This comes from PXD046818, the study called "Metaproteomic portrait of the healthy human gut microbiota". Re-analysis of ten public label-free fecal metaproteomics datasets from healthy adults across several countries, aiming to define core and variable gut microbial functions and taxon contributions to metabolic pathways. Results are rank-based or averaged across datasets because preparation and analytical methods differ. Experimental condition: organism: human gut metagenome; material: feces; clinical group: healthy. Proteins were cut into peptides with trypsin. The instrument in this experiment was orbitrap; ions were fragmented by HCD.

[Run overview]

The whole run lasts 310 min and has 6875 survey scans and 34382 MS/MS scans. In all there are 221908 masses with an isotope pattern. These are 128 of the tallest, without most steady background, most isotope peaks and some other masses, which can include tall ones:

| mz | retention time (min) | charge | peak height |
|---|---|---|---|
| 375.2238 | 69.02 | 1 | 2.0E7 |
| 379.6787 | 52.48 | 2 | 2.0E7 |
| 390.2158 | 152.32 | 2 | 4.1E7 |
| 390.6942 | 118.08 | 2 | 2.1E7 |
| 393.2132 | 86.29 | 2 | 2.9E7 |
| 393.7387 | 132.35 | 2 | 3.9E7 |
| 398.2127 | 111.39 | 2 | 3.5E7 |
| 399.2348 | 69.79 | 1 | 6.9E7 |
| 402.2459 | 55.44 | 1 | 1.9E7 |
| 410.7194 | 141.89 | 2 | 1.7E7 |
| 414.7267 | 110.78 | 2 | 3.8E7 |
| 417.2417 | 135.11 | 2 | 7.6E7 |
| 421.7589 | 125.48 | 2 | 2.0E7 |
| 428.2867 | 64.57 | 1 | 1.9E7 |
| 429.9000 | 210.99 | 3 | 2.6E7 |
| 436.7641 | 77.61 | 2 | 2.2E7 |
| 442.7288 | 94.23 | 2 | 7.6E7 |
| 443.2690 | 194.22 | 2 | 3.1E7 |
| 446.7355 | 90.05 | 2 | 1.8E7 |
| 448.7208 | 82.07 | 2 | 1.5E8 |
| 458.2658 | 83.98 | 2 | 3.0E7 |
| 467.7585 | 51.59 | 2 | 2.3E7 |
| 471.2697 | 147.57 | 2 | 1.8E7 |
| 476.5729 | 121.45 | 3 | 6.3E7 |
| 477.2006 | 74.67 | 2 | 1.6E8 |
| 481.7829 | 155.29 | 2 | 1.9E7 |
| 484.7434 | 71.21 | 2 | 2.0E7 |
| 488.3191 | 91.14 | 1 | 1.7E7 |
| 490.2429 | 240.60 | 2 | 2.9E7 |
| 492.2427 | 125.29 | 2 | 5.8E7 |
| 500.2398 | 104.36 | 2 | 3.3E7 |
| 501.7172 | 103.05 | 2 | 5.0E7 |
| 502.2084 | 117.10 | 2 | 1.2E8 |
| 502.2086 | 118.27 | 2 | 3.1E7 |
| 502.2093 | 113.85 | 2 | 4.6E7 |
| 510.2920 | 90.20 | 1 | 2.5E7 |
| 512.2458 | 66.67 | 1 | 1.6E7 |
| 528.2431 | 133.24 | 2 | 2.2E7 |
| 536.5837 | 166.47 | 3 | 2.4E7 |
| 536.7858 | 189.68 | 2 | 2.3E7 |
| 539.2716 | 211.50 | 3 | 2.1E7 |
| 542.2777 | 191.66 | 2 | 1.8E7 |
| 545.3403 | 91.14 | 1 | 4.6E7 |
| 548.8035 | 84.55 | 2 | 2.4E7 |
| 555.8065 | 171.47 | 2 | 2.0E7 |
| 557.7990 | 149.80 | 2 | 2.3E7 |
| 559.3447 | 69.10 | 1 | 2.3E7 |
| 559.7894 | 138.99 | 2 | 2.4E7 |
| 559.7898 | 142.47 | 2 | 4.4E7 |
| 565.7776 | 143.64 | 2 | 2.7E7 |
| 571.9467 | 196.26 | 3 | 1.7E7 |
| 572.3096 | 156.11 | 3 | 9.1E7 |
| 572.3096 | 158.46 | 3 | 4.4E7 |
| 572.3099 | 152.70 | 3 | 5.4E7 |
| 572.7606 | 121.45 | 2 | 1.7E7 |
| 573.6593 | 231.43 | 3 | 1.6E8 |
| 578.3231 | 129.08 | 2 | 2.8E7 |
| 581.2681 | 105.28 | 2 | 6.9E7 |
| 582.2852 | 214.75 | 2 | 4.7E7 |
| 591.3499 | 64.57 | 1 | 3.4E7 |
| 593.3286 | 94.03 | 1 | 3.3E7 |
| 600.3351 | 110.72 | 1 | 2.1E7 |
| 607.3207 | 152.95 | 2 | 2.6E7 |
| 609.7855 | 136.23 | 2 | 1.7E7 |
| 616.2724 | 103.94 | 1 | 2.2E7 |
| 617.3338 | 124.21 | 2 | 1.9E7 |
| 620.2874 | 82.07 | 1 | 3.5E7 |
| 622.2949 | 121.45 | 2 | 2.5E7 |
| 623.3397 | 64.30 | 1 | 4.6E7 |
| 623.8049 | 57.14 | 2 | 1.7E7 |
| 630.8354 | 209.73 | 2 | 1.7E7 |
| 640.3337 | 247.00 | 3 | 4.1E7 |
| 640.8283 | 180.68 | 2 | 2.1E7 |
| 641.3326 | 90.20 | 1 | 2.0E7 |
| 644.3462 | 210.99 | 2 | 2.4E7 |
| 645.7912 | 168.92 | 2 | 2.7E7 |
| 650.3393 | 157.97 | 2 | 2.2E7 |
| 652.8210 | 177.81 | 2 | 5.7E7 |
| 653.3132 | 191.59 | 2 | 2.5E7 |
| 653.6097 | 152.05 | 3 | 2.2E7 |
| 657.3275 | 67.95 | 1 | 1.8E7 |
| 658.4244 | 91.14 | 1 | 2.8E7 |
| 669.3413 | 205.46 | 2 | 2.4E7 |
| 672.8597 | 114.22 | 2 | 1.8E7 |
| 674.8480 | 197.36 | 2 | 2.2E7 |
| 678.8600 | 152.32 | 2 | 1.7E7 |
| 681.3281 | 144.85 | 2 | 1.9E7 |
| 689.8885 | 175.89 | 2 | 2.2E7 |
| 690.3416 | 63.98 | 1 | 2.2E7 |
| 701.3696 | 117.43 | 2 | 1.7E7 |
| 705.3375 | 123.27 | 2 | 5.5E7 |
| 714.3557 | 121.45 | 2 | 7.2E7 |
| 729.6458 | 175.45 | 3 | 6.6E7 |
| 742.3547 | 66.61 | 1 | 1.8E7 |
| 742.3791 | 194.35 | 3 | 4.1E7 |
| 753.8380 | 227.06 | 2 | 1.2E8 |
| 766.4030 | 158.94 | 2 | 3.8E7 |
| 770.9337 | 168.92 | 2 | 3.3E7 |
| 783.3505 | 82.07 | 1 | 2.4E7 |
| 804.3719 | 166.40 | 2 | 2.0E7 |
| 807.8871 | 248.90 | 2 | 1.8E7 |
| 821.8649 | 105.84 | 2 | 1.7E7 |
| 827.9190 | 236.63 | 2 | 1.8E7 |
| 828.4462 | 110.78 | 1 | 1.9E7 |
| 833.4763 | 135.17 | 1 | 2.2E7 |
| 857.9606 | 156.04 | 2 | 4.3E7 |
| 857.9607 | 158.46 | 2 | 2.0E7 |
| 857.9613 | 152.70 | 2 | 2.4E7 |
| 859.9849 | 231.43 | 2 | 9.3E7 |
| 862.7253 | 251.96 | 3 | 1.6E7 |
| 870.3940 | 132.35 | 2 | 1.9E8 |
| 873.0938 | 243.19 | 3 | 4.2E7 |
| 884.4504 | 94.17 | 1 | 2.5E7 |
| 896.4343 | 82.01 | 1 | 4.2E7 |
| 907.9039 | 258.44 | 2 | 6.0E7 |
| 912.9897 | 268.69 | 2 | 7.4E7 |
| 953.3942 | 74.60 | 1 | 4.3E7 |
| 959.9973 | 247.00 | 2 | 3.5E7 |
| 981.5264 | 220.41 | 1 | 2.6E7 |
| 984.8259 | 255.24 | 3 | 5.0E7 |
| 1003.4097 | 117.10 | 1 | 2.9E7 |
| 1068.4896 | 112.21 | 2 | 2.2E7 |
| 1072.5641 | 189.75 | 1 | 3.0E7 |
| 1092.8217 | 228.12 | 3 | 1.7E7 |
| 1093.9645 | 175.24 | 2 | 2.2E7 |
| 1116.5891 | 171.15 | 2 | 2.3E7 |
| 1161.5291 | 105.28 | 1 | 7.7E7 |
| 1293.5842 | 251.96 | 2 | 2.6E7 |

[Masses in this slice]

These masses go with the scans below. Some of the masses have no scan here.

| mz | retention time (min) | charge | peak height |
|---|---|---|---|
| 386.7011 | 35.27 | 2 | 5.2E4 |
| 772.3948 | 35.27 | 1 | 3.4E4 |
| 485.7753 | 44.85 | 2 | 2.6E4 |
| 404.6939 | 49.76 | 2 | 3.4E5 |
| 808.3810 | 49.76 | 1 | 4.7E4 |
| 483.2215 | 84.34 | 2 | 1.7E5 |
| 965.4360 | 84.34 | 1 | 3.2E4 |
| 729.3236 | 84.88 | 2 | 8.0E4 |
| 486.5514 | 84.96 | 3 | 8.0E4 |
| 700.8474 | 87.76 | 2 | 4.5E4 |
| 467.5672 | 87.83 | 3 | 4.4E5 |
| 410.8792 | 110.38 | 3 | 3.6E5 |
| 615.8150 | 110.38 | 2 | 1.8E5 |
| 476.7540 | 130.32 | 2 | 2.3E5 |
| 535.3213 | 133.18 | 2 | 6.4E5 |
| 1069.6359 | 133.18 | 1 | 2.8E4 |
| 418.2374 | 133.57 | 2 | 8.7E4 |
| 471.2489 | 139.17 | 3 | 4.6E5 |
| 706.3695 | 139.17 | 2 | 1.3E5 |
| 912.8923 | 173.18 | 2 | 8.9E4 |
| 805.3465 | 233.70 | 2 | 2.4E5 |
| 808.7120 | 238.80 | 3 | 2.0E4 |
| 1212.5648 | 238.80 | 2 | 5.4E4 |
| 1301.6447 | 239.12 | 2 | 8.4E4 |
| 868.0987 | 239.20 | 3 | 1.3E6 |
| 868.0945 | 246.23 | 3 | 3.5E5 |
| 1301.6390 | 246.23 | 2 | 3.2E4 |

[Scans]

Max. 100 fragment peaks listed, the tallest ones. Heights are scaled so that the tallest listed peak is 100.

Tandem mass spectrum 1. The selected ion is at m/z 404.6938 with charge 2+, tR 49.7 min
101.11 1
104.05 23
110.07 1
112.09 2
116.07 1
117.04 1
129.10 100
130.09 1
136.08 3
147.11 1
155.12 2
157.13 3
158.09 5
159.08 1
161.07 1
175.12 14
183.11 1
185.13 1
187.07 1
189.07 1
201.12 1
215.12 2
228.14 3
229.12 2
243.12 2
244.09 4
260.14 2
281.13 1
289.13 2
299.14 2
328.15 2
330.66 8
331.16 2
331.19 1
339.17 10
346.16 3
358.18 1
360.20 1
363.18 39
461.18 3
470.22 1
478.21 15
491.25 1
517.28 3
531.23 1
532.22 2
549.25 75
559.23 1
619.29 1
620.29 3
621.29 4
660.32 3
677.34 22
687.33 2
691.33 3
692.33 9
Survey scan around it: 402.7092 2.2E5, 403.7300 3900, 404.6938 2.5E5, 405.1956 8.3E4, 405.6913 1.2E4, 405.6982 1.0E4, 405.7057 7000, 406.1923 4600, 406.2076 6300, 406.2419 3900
Explained peaks:
y5: 549.25
y3: 363.18
Imm-M: 104.05
y6: 677.34
y4: 478.21
y1: 175.12
y6 2+: 339.17
y6-NH3 2+: 330.66
y1-NH3: 158.09
int. ADG: 244.09
y3-NH3: 346.16
y4-NH3: 461.18
y6-NH3: 660.32
y2-NH3: 289.13
y5-NH3: 532.22
b2-NH3: 243.12
b2: 260.14
Imm-R-NH3: 112.09
int. GM-CO: 161.07
int. AD: 187.07
int. GM: 189.07
y5-H2O: 531.23
Imm-K: 101.11
int. AD-CO: 159.08
Best match: MKADGMR
Probability correct: 0.99
Close rivals: n/a

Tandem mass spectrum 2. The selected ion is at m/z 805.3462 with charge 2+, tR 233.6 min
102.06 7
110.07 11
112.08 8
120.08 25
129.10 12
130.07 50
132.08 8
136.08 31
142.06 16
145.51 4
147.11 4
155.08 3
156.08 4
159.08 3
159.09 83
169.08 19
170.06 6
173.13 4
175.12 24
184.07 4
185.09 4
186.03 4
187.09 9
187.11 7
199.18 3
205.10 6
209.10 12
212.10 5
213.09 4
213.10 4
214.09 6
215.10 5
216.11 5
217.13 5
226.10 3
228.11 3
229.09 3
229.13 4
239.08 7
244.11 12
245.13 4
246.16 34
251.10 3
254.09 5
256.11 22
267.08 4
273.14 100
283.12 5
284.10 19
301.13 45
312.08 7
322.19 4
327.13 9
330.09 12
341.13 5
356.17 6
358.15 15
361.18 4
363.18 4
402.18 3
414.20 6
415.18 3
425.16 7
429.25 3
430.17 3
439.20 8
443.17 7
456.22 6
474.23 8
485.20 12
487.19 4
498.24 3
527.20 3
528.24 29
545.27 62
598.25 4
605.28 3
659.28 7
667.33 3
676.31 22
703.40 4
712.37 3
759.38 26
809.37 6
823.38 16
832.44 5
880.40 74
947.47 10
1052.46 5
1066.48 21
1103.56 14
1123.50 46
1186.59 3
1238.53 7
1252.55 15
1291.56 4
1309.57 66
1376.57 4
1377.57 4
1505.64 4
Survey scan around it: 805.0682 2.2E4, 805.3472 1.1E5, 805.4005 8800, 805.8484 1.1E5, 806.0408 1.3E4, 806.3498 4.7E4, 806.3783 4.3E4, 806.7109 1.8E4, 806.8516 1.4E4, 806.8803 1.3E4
Explained peaks:
a2: 273.14
Imm-W: 159.09
y8: 880.40
y12: 1309.57
y5: 545.27
y10: 1123.50
b2: 301.13
y2: 246.16
y5-NH3: 528.24
Imm-F: 120.08
y6: 676.31
y9: 1066.48
b2-NH3: 284.10
y7: 823.38
y11: 1252.55
b3: 358.15
int. WG: 244.11
Imm-E: 102.06
y6-NH3: 659.28
int. GF: 205.10
int. PSDR: 456.22
b2-H2O: 283.12
int. WG-CO: 216.11
b3-NH3: 341.13
y12-H2O: 1291.56
y2-NH3: 229.13
int. PS: 185.09
y3: 361.18
b4: 487.19
int. WGEG: 430.17
Best match: NWGEGWGFMPSDRA
Probability correct: 0.99
Close rivals: n/a

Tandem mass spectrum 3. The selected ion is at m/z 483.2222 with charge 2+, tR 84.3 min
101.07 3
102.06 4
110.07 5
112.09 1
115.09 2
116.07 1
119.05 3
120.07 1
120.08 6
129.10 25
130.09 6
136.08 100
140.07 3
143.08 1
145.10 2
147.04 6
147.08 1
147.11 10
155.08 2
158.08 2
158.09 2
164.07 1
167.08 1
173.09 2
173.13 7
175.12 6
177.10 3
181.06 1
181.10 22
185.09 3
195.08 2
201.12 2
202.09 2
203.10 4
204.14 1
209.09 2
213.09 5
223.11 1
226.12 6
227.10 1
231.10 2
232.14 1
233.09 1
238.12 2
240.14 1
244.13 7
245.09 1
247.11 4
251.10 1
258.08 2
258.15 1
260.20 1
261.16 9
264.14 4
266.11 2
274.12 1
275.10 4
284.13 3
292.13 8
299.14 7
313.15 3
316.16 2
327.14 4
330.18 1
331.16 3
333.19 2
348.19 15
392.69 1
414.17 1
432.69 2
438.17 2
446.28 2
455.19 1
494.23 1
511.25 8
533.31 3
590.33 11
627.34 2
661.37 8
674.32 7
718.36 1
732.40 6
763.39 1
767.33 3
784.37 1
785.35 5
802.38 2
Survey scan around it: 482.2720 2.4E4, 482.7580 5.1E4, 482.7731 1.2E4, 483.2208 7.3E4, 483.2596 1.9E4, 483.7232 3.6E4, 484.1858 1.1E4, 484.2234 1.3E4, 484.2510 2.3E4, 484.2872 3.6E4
Explained peaks:
Imm-Y: 136.08
y1-H2O: 129.10
y3: 348.19
y1: 147.11
y2: 261.16
y4: 511.25
b2: 292.13
int. YY-CO: 299.14
y2-NH3: 244.13
y5: 674.32
y1-NH3: 130.09
y6-NH3: 785.35
b2-NH3: 275.10
a2: 264.14
int. YY: 327.14
y3-NH3: 331.16
Imm-Q: 101.07
y6: 802.38
b3-NH3: 438.17
b3: 455.19
y6-H2O 2+: 392.69
int. YS: 251.10
int. YYS: 414.17
int. YS-CO: 223.11
b2-H2O: 274.12
y3-H2O: 330.18
y6-H2O: 784.37
int. YS-H2O: 233.09
y4-NH3: 494.23
Best match: YQYYSNK
Probability correct: 0.99
Close rivals: n/a

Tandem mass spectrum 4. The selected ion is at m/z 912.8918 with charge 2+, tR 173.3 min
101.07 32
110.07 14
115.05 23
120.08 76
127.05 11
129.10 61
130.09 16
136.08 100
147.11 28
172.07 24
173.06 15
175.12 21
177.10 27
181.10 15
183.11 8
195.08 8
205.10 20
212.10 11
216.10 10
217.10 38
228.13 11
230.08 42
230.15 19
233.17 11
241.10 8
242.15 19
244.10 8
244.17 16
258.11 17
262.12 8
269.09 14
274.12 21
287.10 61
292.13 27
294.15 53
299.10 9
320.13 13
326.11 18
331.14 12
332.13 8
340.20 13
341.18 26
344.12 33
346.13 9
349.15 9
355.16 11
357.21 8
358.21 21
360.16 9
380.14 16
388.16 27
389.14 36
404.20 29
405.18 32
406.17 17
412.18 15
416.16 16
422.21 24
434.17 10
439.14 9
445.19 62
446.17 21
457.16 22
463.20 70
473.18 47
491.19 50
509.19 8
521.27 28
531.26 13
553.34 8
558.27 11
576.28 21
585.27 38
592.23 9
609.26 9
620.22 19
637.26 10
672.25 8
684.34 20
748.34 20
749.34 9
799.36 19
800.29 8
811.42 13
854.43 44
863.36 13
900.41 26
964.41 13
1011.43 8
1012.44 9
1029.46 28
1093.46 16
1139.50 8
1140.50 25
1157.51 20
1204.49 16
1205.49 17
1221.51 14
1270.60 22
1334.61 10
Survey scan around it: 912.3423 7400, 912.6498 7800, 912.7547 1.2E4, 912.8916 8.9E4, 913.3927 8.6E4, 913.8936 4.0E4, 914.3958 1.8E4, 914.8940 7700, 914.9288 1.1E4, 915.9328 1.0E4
Explained peaks: none
Best match: no confident match

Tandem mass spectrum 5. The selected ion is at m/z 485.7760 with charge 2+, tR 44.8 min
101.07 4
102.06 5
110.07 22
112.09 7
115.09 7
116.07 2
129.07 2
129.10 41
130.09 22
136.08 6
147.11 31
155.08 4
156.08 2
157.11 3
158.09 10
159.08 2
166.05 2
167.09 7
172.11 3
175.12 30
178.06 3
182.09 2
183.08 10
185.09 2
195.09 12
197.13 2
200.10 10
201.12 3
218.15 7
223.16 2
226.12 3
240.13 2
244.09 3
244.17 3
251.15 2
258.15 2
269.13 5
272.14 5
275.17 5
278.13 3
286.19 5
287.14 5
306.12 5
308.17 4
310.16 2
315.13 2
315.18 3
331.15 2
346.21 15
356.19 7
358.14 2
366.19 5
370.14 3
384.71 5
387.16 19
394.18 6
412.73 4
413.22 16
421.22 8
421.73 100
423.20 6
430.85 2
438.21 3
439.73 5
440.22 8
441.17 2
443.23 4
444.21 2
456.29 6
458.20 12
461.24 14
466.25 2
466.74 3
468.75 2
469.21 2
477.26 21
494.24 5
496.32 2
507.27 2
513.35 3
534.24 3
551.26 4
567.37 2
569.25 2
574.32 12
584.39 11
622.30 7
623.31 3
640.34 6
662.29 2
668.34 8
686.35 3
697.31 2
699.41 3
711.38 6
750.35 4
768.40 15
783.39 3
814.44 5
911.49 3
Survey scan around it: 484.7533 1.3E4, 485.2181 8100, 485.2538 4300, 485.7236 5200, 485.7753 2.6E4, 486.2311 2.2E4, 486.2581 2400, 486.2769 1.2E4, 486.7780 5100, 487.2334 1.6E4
Explained peaks:
y1-H2O: 129.10
y1: 147.11
y1-NH3: 130.09
prec-NH3 2+: 477.26
b3: 387.16
b4: 458.20
y5: 584.39
b6: 668.34
Imm-R-NH3: 112.09
a6: 640.34
b5-H2O 2+: 269.13
b2: 272.14
y2-NH3: 286.19
y7: 814.44
b7 2+: 412.73
b3-NH3: 370.14
y6: 699.41
y4: 513.35
b5 2+: 278.13
y5-NH3: 567.37
b4-NH3: 441.17
y4-NH3: 496.32
Best match: RDDAPLRK
Probability correct: 0.99
Close rivals: n/a

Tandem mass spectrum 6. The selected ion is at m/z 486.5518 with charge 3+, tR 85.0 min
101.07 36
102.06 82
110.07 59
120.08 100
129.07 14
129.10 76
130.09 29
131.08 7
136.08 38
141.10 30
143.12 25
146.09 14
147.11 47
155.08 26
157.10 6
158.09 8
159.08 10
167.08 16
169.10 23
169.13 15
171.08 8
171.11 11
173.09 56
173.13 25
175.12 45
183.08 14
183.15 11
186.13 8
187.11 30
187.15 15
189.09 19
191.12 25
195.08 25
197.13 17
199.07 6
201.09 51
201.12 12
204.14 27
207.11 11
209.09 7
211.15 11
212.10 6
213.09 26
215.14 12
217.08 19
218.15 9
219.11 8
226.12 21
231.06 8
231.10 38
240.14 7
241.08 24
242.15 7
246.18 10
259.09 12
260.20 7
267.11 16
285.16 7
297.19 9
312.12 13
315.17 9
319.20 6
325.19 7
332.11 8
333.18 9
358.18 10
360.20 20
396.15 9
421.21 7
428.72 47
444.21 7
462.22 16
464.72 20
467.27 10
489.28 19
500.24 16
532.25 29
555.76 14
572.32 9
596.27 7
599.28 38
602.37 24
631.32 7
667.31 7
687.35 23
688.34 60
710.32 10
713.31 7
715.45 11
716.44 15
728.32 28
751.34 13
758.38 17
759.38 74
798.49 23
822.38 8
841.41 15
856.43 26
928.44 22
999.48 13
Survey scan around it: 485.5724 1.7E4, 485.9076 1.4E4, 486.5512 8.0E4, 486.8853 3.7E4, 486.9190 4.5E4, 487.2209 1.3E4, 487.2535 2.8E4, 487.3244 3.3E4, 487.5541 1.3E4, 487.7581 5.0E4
Explained peaks:
a1: 102.06
y1-H2O: 129.10
Imm-H: 110.07
y1: 147.11
y5: 599.28
a2: 231.10
y2-NH3: 187.11
y1-NH3: 130.09
y6: 728.32
y2: 204.14
b2-H2O: 241.08
y8: 928.44
y8 2+: 464.72
y4: 462.22
y9 2+: 500.24
y7: 841.41
y10-H2O 2+: 555.76
y9: 999.48
b3-H2O: 312.12
b2: 259.09
y6-H2O: 710.32
int. EHE: 396.15
y3: 333.18
y3-H2O: 315.17
y2-H2O: 186.13
y7 2+: 421.21
y4-H2O: 444.21
Best match: EEAEASLEHEEGK
Probability correct: 0.99
Close rivals: n/a

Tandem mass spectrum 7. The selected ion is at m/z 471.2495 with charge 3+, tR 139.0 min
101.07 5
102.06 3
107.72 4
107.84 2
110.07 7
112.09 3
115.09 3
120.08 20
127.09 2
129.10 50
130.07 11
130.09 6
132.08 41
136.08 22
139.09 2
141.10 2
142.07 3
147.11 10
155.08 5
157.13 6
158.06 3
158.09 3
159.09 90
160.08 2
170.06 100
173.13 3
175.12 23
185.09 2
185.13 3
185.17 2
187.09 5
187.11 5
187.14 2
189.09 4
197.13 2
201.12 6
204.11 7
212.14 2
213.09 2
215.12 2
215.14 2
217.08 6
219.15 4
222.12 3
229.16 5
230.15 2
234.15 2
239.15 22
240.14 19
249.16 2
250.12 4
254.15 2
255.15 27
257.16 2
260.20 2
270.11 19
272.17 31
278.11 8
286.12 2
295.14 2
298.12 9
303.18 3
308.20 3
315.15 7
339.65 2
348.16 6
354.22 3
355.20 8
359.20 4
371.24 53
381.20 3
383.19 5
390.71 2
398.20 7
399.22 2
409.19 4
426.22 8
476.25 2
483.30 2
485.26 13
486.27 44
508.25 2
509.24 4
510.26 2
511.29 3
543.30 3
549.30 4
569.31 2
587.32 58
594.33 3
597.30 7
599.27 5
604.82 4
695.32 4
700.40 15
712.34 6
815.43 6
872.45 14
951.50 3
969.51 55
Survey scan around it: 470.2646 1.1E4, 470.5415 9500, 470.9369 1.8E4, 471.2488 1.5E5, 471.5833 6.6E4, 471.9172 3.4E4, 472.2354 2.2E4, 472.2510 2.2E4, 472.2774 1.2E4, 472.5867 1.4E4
Explained peaks:
Imm-W: 159.09
y9: 969.51
y2: 272.17
y2-NH3: 255.15
y1: 175.12
int. PGD: 270.11
y6: 700.40
y8: 872.45
y9 2+: 485.26
b2-NH3: 298.12
b3-NH3: 426.22
b2: 315.15
int. KPGD: 398.20
b6-NH3 2+: 348.16
b6: 712.34
y7: 815.43
Imm-Q: 101.07
y10 2+: 549.30
b6-NH3: 695.32
y11-NH3 2+: 604.82
y9-H2O: 951.50
y1-NH3: 158.09
b3 2+: 222.12
Imm-R-NH3: 112.09
int. QKP: 354.22
y9-H2O 2+: 476.25
Best match: WQKPGDVTDIPR
Probability correct: 0.99
Close rivals: n/a

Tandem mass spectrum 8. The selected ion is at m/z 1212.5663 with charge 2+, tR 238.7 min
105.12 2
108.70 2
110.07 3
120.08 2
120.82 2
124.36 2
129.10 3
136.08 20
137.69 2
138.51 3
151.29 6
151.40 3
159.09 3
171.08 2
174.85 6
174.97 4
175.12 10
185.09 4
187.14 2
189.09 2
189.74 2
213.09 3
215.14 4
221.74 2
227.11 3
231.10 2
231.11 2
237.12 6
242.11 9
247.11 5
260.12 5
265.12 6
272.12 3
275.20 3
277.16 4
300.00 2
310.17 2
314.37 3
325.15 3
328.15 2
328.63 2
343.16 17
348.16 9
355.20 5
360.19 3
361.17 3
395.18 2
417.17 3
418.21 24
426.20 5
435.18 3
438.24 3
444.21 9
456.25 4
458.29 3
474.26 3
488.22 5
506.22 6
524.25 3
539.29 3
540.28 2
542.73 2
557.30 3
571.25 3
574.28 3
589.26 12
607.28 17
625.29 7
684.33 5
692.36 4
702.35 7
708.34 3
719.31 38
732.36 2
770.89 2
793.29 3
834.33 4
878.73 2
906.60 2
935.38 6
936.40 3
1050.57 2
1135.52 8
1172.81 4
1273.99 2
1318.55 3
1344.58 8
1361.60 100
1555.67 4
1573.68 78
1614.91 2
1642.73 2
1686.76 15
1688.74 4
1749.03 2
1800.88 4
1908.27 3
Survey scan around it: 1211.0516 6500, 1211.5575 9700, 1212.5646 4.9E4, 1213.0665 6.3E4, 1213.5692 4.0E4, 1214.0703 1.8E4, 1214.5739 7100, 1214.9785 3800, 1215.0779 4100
Explained peaks:
y11: 1361.60
y13: 1573.68
y5: 719.31
y3: 418.21
Imm-Y: 136.08
b6-H2O: 607.28
y14: 1686.76
y1: 175.12
int. TSA-H2O: 242.11
b3-H2O: 348.16
y11-NH3: 1344.58
b6: 625.29
y7: 935.38
a2: 237.12
b2: 265.12
b5-H2O: 506.22
int. TSA: 260.12
b2-H2O: 247.11
int. TI: 215.14
y13-H2O: 1555.67
int. PD-CO: 185.09
int. TTSA: 361.17
Imm-W: 159.09
b4-H2O: 435.18
int. PD: 213.09
int. TI-CO: 187.14
int. PET: 328.15
int. TS-H2O: 171.08
int. TS: 189.09
int. ET: 231.10
Best match: YTTSATIIPDPETVTDWDNER
Probability correct: 0.99
Close rivals: n/a

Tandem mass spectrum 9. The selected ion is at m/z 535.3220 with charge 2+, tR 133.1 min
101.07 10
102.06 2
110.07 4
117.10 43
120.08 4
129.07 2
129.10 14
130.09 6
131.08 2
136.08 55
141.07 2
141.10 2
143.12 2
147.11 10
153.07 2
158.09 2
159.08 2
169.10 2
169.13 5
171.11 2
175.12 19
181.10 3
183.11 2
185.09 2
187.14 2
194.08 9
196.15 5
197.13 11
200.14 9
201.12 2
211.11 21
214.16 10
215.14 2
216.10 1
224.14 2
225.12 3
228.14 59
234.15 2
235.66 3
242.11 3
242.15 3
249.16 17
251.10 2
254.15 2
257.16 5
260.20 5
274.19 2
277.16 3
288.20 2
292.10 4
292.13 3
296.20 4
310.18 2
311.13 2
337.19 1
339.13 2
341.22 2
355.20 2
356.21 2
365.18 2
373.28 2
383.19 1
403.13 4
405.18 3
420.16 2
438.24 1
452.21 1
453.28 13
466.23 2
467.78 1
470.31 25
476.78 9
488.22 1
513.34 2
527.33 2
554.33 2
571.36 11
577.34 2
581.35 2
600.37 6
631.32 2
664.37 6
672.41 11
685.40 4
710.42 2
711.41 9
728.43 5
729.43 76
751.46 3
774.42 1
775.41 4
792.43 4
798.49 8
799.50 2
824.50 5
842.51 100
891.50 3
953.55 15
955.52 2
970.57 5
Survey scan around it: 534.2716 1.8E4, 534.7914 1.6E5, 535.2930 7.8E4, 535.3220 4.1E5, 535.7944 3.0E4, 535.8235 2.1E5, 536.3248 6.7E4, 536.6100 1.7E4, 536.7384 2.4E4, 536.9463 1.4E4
Explained peaks:
y8: 842.51
y7: 729.43
b2: 228.14
y4: 470.31
b2-NH3: 211.11
y1: 175.12
y9-NH3: 953.55
y4-NH3: 453.28
y6: 672.41
int. PV: 197.13
y5: 571.36
Imm-Q: 101.07
int. QL-CO: 214.16
y9-H2O 2+: 476.78
y7-H2O: 711.41
a2: 200.14
y2-NH3: 257.16
y8-H2O: 824.50
int. PV-CO: 169.13
y9: 970.57
int. PVV: 296.20
int. QL: 242.15
int. GT-CO: 131.08
b3: 341.22
y2: 274.19
y5-NH3: 554.33
int. GT-H2O: 141.07
int. LG: 171.11
int. LG-CO: 143.12
y1-NH3: 158.09
int. GT: 159.08
Best match: VQLGTTPVVR
Probability correct: 0.99
Close rivals: n/a

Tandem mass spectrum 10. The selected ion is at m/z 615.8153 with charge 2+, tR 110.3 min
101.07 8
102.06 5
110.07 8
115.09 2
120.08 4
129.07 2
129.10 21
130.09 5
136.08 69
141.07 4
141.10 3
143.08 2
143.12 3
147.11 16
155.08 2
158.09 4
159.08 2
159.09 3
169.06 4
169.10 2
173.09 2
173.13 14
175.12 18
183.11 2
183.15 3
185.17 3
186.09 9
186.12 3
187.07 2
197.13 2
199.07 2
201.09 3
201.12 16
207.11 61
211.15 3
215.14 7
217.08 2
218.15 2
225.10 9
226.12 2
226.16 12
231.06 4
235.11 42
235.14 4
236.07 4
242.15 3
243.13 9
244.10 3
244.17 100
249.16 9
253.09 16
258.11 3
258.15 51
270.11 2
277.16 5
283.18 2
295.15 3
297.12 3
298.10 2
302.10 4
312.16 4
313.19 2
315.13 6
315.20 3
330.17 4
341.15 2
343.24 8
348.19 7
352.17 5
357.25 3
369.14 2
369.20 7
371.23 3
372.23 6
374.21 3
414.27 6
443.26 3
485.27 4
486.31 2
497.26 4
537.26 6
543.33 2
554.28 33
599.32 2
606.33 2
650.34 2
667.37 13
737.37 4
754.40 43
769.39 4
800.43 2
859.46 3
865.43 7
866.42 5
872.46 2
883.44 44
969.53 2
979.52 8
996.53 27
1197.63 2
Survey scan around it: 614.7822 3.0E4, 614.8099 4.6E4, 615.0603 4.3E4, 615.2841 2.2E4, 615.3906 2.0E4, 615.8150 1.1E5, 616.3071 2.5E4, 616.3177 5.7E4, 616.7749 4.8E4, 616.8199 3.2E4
Explained peaks:
Imm-Y: 136.08
a2: 207.11
int. SIG: 258.15
y8: 883.44
y7: 754.40
b2: 235.11
y5: 554.28
y9: 996.53
y1: 175.12
int. SI: 201.12
int. SI-CO: 173.13
y6: 667.37
int. GQ: 186.09
int. LE: 243.13
int. YL-CO: 249.16
Imm-Q: 101.07
Imm-H: 110.07
b3: 348.19
y3: 369.20
y8-H2O: 865.43
int. LE-CO: 215.14
y5-NH3: 537.26
y8-NH3: 866.42
int. YL: 277.16
Imm-E: 102.06
y3-NH3: 352.17
int. LES-H2O: 312.16
y1-NH3: 158.09
int. LES: 330.17
y7-NH3: 737.37
y4: 497.26
y2-NH3: 295.15
int. ES-H2O: 199.07
y6-NH3: 650.34
int. ES: 217.08
int. SI-H2O: 183.11
Best match: AYLESIGQGHR
Probability correct: 0.99
Close rivals: n/a

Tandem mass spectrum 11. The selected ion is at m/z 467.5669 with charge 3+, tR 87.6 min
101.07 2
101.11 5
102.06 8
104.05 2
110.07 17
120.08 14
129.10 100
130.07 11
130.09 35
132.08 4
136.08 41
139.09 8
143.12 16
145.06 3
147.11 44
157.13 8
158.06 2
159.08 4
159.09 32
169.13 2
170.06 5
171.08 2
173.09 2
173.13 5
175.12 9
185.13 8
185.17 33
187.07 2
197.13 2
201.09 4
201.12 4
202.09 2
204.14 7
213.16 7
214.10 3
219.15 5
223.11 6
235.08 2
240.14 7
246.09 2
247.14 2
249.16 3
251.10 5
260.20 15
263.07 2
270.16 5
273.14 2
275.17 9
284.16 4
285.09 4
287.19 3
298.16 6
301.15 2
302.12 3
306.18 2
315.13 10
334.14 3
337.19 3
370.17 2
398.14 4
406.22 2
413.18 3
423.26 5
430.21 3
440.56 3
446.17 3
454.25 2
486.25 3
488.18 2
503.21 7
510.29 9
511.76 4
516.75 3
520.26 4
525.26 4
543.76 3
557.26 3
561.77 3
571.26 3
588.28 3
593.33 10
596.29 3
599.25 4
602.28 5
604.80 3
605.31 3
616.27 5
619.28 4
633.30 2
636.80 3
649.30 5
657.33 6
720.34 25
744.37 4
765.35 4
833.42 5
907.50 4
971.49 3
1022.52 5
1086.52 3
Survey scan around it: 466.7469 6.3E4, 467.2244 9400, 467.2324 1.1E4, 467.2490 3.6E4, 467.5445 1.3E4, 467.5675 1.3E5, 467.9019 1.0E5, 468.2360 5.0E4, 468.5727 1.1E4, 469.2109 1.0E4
Explained peaks:
y1-H2O: 129.10
y1: 147.11
Imm-Y: 136.08
y1-NH3: 130.09
Imm-W: 159.09
y2: 260.20
y5-CH4SO: 593.33
y4: 510.29
Imm-E: 102.06
y5: 657.33
b2-NH3: 298.16
b5: 616.27
y9-CH4SO: 1022.52
a1: 101.11
y3: 423.26
y9-CH4SO 2+: 511.76
int. M(ox)SY: 398.14
b6: 744.37
b10-NH3 2+: 619.28
b5-NH3: 599.25
y8-CH4SO: 907.50
b3: 430.21
y10-CH4SO 2+ iso1: 605.31
a5: 588.28
b3-NH3: 413.18
y10-CH4SO 2+: 604.80
y10 2+: 636.80
y9 2+: 543.76
b9 2+: 571.26
y8 2+: 486.25
y9: 1086.52
y8: 971.49
a2: 287.19
y8-CH4SO 2+: 454.25
int. WN(deam)GE: 488.18
Imm-M: 104.05
Best match: KWN(deam)GEKM(ox)SYLK
Probability correct: 0.99
Close rivals: n/a

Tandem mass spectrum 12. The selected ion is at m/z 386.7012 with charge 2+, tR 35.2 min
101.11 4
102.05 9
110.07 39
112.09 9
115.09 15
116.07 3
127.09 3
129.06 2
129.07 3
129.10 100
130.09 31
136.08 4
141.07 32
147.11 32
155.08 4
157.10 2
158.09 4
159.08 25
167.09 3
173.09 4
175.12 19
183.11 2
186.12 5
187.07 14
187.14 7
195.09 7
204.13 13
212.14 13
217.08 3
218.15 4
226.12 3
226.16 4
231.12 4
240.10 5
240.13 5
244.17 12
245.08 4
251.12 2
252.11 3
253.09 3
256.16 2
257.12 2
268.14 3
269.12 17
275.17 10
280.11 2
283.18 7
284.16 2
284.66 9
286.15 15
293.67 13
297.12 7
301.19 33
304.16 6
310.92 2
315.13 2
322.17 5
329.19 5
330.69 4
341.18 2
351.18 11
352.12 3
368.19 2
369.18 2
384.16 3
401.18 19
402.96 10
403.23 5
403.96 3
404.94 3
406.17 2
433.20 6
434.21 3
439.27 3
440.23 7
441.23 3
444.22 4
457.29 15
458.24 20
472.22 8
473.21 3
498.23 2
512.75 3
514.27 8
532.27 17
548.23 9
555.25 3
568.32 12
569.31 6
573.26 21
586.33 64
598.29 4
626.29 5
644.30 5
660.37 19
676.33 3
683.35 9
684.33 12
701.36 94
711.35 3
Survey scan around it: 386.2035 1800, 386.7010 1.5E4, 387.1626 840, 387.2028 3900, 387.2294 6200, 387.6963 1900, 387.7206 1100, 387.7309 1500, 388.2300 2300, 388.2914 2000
Explained peaks:
y1-H2O: 129.10
y6: 701.36
y5: 586.33
y3: 301.19
y1: 147.11
y1-NH3: 130.09
a2: 159.08
int. DER: 401.18
y4: 457.29
b2: 187.07
y5 2+: 293.67
y2: 204.13
y5-H2O: 568.32
y6-NH3: 684.33
y6 2+: 351.18
Imm-E: 102.05
y6-H2O: 683.35
y5-H2O 2+: 284.66
Imm-R-NH3: 112.09
b4: 472.22
y3-H2O: 283.18
int. ERPG: 440.23
b6: 626.29
y2-H2O: 186.12
Imm-K: 101.11
a4: 444.22
a6: 598.29
y3-NH3: 284.16
int. DERP: 498.23
Best match: ADERPGK
Probability correct: 0.99
Close rivals: n/a

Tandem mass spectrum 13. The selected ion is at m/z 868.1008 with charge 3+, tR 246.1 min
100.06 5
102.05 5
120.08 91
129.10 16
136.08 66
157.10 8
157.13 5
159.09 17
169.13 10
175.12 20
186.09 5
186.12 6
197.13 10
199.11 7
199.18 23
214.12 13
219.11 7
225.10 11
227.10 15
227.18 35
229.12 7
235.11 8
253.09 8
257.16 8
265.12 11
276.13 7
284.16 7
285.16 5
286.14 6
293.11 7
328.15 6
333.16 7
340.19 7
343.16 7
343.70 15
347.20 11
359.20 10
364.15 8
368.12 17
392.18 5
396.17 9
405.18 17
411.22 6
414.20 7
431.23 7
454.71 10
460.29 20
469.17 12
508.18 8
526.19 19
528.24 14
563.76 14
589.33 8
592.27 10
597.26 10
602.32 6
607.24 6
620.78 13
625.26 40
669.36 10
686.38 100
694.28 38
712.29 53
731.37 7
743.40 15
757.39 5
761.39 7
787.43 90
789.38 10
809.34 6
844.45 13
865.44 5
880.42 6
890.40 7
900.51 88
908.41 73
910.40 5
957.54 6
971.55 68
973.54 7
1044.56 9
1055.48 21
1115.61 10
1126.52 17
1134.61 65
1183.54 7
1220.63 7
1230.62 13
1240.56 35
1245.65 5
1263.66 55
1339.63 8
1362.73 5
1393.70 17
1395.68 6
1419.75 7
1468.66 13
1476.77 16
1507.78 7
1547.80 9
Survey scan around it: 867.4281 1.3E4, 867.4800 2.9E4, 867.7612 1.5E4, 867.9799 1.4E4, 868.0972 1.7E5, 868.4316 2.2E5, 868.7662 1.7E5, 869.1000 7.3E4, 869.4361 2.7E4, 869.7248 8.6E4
Explained peaks:
y6: 686.38
Imm-F: 120.08
y7: 787.43
y8: 900.51
b9: 908.41
y9: 971.55
Imm-Y: 136.08
y10: 1134.61
y11: 1263.66
b7: 712.29
b6: 625.26
b7-H2O: 694.28
b13: 1240.56
b10: 1055.48
y1: 175.12
y4: 460.29
b5: 526.19
b3: 368.12
b11: 1126.52
b8 2+: 405.18
y14: 1476.77
int. GV-CO: 129.10
y6 2+: 343.70
int. PE: 227.10
b10 2+: 528.24
b11 2+: 563.76
b13 2+: 620.78
int. GGV: 214.12
b15: 1468.66
b4: 469.17
a2: 225.10
y3: 347.20
int. EY-CO: 265.12
int. PV: 197.13
int. PV-CO: 169.13
y6-NH3: 669.36
b12 2+: 592.27
b9 2+: 454.71
a6: 597.26
y15: 1547.80
b8-H2O 2+: 396.17
int. EYA: 364.15
int. GV: 157.10
b2: 253.09
b14: 1339.63
y5: 589.33
b5-H2O: 508.18
int. YA: 235.11
int. VSP: 284.16
int. SPVF: 431.23
b12: 1183.54
int. FAGG: 333.16
int. GGVE: 343.16
int. EY: 293.11
int. PEI: 340.19
int. VE: 229.12
int. FAG: 276.13
int. FA: 219.11
y13: 1419.75
int. TP: 199.11
b9-H2O: 890.40
int. GVE: 286.14
a9: 880.42
b8: 809.34
int. TPE: 328.15
int. PEIA: 411.22
y12: 1362.73
int. AGGV: 285.16
Imm-E: 102.05
int. AGG: 186.09
int. VEY: 392.18
y11-H2O: 1245.65
Best match: DHDTGVSPVFAGGVEYAITPEIATR
Probability correct: 0.99
Close rivals: n/a

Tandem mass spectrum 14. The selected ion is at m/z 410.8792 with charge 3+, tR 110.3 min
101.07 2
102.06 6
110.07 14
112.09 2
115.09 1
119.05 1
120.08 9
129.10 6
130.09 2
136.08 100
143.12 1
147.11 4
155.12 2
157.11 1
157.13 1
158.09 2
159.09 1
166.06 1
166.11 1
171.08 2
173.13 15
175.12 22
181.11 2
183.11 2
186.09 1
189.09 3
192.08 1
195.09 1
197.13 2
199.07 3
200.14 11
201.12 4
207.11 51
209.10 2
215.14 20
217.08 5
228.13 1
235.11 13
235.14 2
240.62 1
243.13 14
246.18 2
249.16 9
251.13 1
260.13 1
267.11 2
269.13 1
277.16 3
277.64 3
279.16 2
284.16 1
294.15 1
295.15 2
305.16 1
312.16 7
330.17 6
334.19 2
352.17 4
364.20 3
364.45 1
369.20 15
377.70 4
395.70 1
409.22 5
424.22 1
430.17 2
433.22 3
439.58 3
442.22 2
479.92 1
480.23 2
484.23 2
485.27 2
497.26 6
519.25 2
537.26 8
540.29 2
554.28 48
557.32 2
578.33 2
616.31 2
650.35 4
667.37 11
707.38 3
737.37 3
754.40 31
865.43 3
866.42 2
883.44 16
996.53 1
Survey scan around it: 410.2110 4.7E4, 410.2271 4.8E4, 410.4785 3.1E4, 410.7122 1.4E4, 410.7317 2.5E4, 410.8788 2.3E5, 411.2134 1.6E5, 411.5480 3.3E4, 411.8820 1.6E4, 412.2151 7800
The same neutral mass as scan 10, at another charge and at about the same time. Shared peaks include that scan's y1, y3, y4, y5, y6, y7, y8 and y9.
Explained peaks:
Imm-Y: 136.08
a2: 207.11
y5: 554.28
y7: 754.40
y1: 175.12
int. LE-CO: 215.14
y8: 883.44
int. SI-CO: 173.13
y3: 369.20
int. LE: 243.13
Imm-H: 110.07
b2: 235.11
y6: 667.37
int. YL-CO: 249.16
y5-NH3: 537.26
int. LES-H2O: 312.16
Imm-E: 102.06
y4: 497.26
int. LES: 330.17
int. ES: 217.08
y3-NH3: 352.17
int. SI: 201.12
y7 2+: 377.70
y8-H2O: 865.43
int. ES-H2O: 199.07
y7-NH3: 737.37
y8-H2O 2+: 433.22
int. ES-CO: 189.09
y5 2+: 277.64
int. YL: 277.16
Imm-R-NH3: 112.09
y6 2+: 334.19
y4-NH3: 480.23
y8-NH3: 866.42
y8 2+: 442.22
y2-NH3: 295.15
y1-NH3: 158.09
Imm-Q: 101.07
int. SI-H2O: 183.11
y4-NH3 2+: 240.62
int. GQ: 186.09
int. GH: 195.09
y9: 996.53
y5-NH3 2+: 269.13
y1-H2O: 157.11
Best match: AYLESIGQGHR
Probability correct: 0.99
Close rivals: n/a

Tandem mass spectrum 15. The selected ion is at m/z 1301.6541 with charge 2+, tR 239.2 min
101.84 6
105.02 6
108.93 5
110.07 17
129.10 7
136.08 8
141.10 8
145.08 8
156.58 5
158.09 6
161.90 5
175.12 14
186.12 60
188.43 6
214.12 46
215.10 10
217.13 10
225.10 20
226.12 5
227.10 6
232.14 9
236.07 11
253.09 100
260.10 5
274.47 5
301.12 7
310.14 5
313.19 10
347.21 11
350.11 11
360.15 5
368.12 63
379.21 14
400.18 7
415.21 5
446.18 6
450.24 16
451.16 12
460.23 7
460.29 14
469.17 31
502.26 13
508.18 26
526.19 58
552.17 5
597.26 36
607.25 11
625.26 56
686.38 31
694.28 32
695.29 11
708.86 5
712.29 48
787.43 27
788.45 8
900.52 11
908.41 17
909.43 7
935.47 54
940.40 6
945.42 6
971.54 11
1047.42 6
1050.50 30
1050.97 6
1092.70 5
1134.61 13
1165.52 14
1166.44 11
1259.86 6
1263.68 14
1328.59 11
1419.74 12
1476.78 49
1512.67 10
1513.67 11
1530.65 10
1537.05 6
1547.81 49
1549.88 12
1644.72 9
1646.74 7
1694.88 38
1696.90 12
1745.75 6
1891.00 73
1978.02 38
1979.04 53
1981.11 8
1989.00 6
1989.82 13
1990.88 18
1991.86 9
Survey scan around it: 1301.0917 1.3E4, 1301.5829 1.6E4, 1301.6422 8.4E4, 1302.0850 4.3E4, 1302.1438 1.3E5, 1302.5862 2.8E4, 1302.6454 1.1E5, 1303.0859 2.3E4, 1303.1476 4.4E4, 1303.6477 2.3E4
Same neutral mass as scan 13, in a different charge state, but 7 min earlier. The peaks in common include that scan's y6, y7, y8, y9, y10, y13, y14 and y15.
Explained peaks:
b2: 253.09
y18: 1891.00
b3: 368.12
b5: 526.19
b6: 625.26
y19 iso1: 1979.04
y14: 1476.78
y15: 1547.81
b7: 712.29
int. GGV: 214.12
y16: 1694.88
y19: 1978.02
a6: 597.26
b7-H2O: 694.28
b4: 469.17
y6: 686.38
y7: 787.43
b5-H2O: 508.18
a2: 225.10
b9: 908.41
Imm-H: 110.07
y4: 460.29
b12-H2O: 1165.52
y1: 175.12
y10: 1134.61
y13: 1419.74
b4-H2O: 451.16
b6-H2O: 607.25
y9: 971.54
y8: 900.52
y3: 347.21
b3-H2O: 350.11
Imm-Y: 136.08
y1-NH3: 158.09
Best match: DHDTGVSPVFAGGVEYAITPEIATR
Probability correct: 0.99
Close rivals: n/a

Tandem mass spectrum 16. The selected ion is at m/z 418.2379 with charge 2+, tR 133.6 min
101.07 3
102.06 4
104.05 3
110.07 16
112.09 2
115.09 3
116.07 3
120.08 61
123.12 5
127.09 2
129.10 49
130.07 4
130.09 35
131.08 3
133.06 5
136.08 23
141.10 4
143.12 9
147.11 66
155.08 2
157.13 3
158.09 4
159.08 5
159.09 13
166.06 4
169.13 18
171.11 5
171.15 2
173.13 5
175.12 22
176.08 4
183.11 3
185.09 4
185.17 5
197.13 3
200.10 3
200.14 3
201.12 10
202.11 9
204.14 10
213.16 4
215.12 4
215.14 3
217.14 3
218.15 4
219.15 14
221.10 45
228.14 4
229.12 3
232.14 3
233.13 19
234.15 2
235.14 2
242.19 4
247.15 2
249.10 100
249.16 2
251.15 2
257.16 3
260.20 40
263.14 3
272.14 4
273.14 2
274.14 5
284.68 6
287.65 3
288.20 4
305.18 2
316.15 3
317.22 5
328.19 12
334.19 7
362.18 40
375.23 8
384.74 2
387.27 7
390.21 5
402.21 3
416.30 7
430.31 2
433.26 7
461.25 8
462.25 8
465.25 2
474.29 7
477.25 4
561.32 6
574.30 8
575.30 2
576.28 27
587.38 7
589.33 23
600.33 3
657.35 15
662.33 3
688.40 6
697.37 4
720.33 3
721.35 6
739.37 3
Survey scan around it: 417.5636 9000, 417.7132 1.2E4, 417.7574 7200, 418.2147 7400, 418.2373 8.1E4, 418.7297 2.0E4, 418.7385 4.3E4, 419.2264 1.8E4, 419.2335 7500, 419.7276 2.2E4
Explained peaks:
b2: 249.10
y1: 147.11
y1-H2O: 129.10
a2: 221.10
b3: 362.18
y2: 260.20
y1-NH3: 130.09
b5: 576.28
Imm-H: 110.07
int. LVD: 328.19
int. DI-CO: 201.12
y3: 375.23
b4: 461.25
a3: 334.19
y4: 474.29
a4: 433.26
y5: 587.38
int. LV-CO: 185.17
int. LV: 213.16
y2-H2O: 242.19
int. DI: 229.12
Imm-Q: 101.07
int. HLVD: 465.25
int. HL: 251.15
Best match: (pyro)-QHLVDIK
Probability correct: 0.98
Close rivals: n/a

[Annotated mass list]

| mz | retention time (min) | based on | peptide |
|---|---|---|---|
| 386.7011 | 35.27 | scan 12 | ADERPGK |
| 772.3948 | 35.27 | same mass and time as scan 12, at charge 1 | ADERPGK |
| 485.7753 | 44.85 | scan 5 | RDDAPLRK |
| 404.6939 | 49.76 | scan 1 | MKADGMR |
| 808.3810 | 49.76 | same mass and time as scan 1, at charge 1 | MKADGMR |
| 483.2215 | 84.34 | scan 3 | YQYYSNK |
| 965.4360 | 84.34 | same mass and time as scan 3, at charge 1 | YQYYSNK |
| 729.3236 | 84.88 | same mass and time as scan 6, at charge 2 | EEAEASLEHEEGK |
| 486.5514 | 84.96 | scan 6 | EEAEASLEHEEGK |
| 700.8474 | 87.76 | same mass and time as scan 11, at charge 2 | KWN(deam)GEKM(ox)SYLK |
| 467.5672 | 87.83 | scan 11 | KWN(deam)GEKM(ox)SYLK |
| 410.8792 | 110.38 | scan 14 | AYLESIGQGHR |
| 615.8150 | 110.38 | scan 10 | AYLESIGQGHR |
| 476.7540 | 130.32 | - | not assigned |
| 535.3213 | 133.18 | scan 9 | VQLGTTPVVR |
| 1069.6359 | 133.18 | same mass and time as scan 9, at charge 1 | VQLGTTPVVR |
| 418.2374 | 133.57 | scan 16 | (pyro)-QHLVDIK |
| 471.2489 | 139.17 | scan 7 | WQKPGDVTDIPR |
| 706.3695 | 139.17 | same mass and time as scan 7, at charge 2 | WQKPGDVTDIPR |
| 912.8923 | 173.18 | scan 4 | not assigned |
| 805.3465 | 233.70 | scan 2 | NWGEGWGFMPSDRA |
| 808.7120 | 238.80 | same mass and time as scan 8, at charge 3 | YTTSATIIPDPETVTDWDNER |
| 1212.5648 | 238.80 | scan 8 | YTTSATIIPDPETVTDWDNER |
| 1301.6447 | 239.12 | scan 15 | DHDTGVSPVFAGGVEYAITPEIATR |
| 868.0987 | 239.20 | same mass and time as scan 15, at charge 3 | DHDTGVSPVFAGGVEYAITPEIATR |
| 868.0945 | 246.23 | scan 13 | DHDTGVSPVFAGGVEYAITPEIATR |
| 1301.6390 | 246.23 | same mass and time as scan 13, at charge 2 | DHDTGVSPVFAGGVEYAITPEIATR |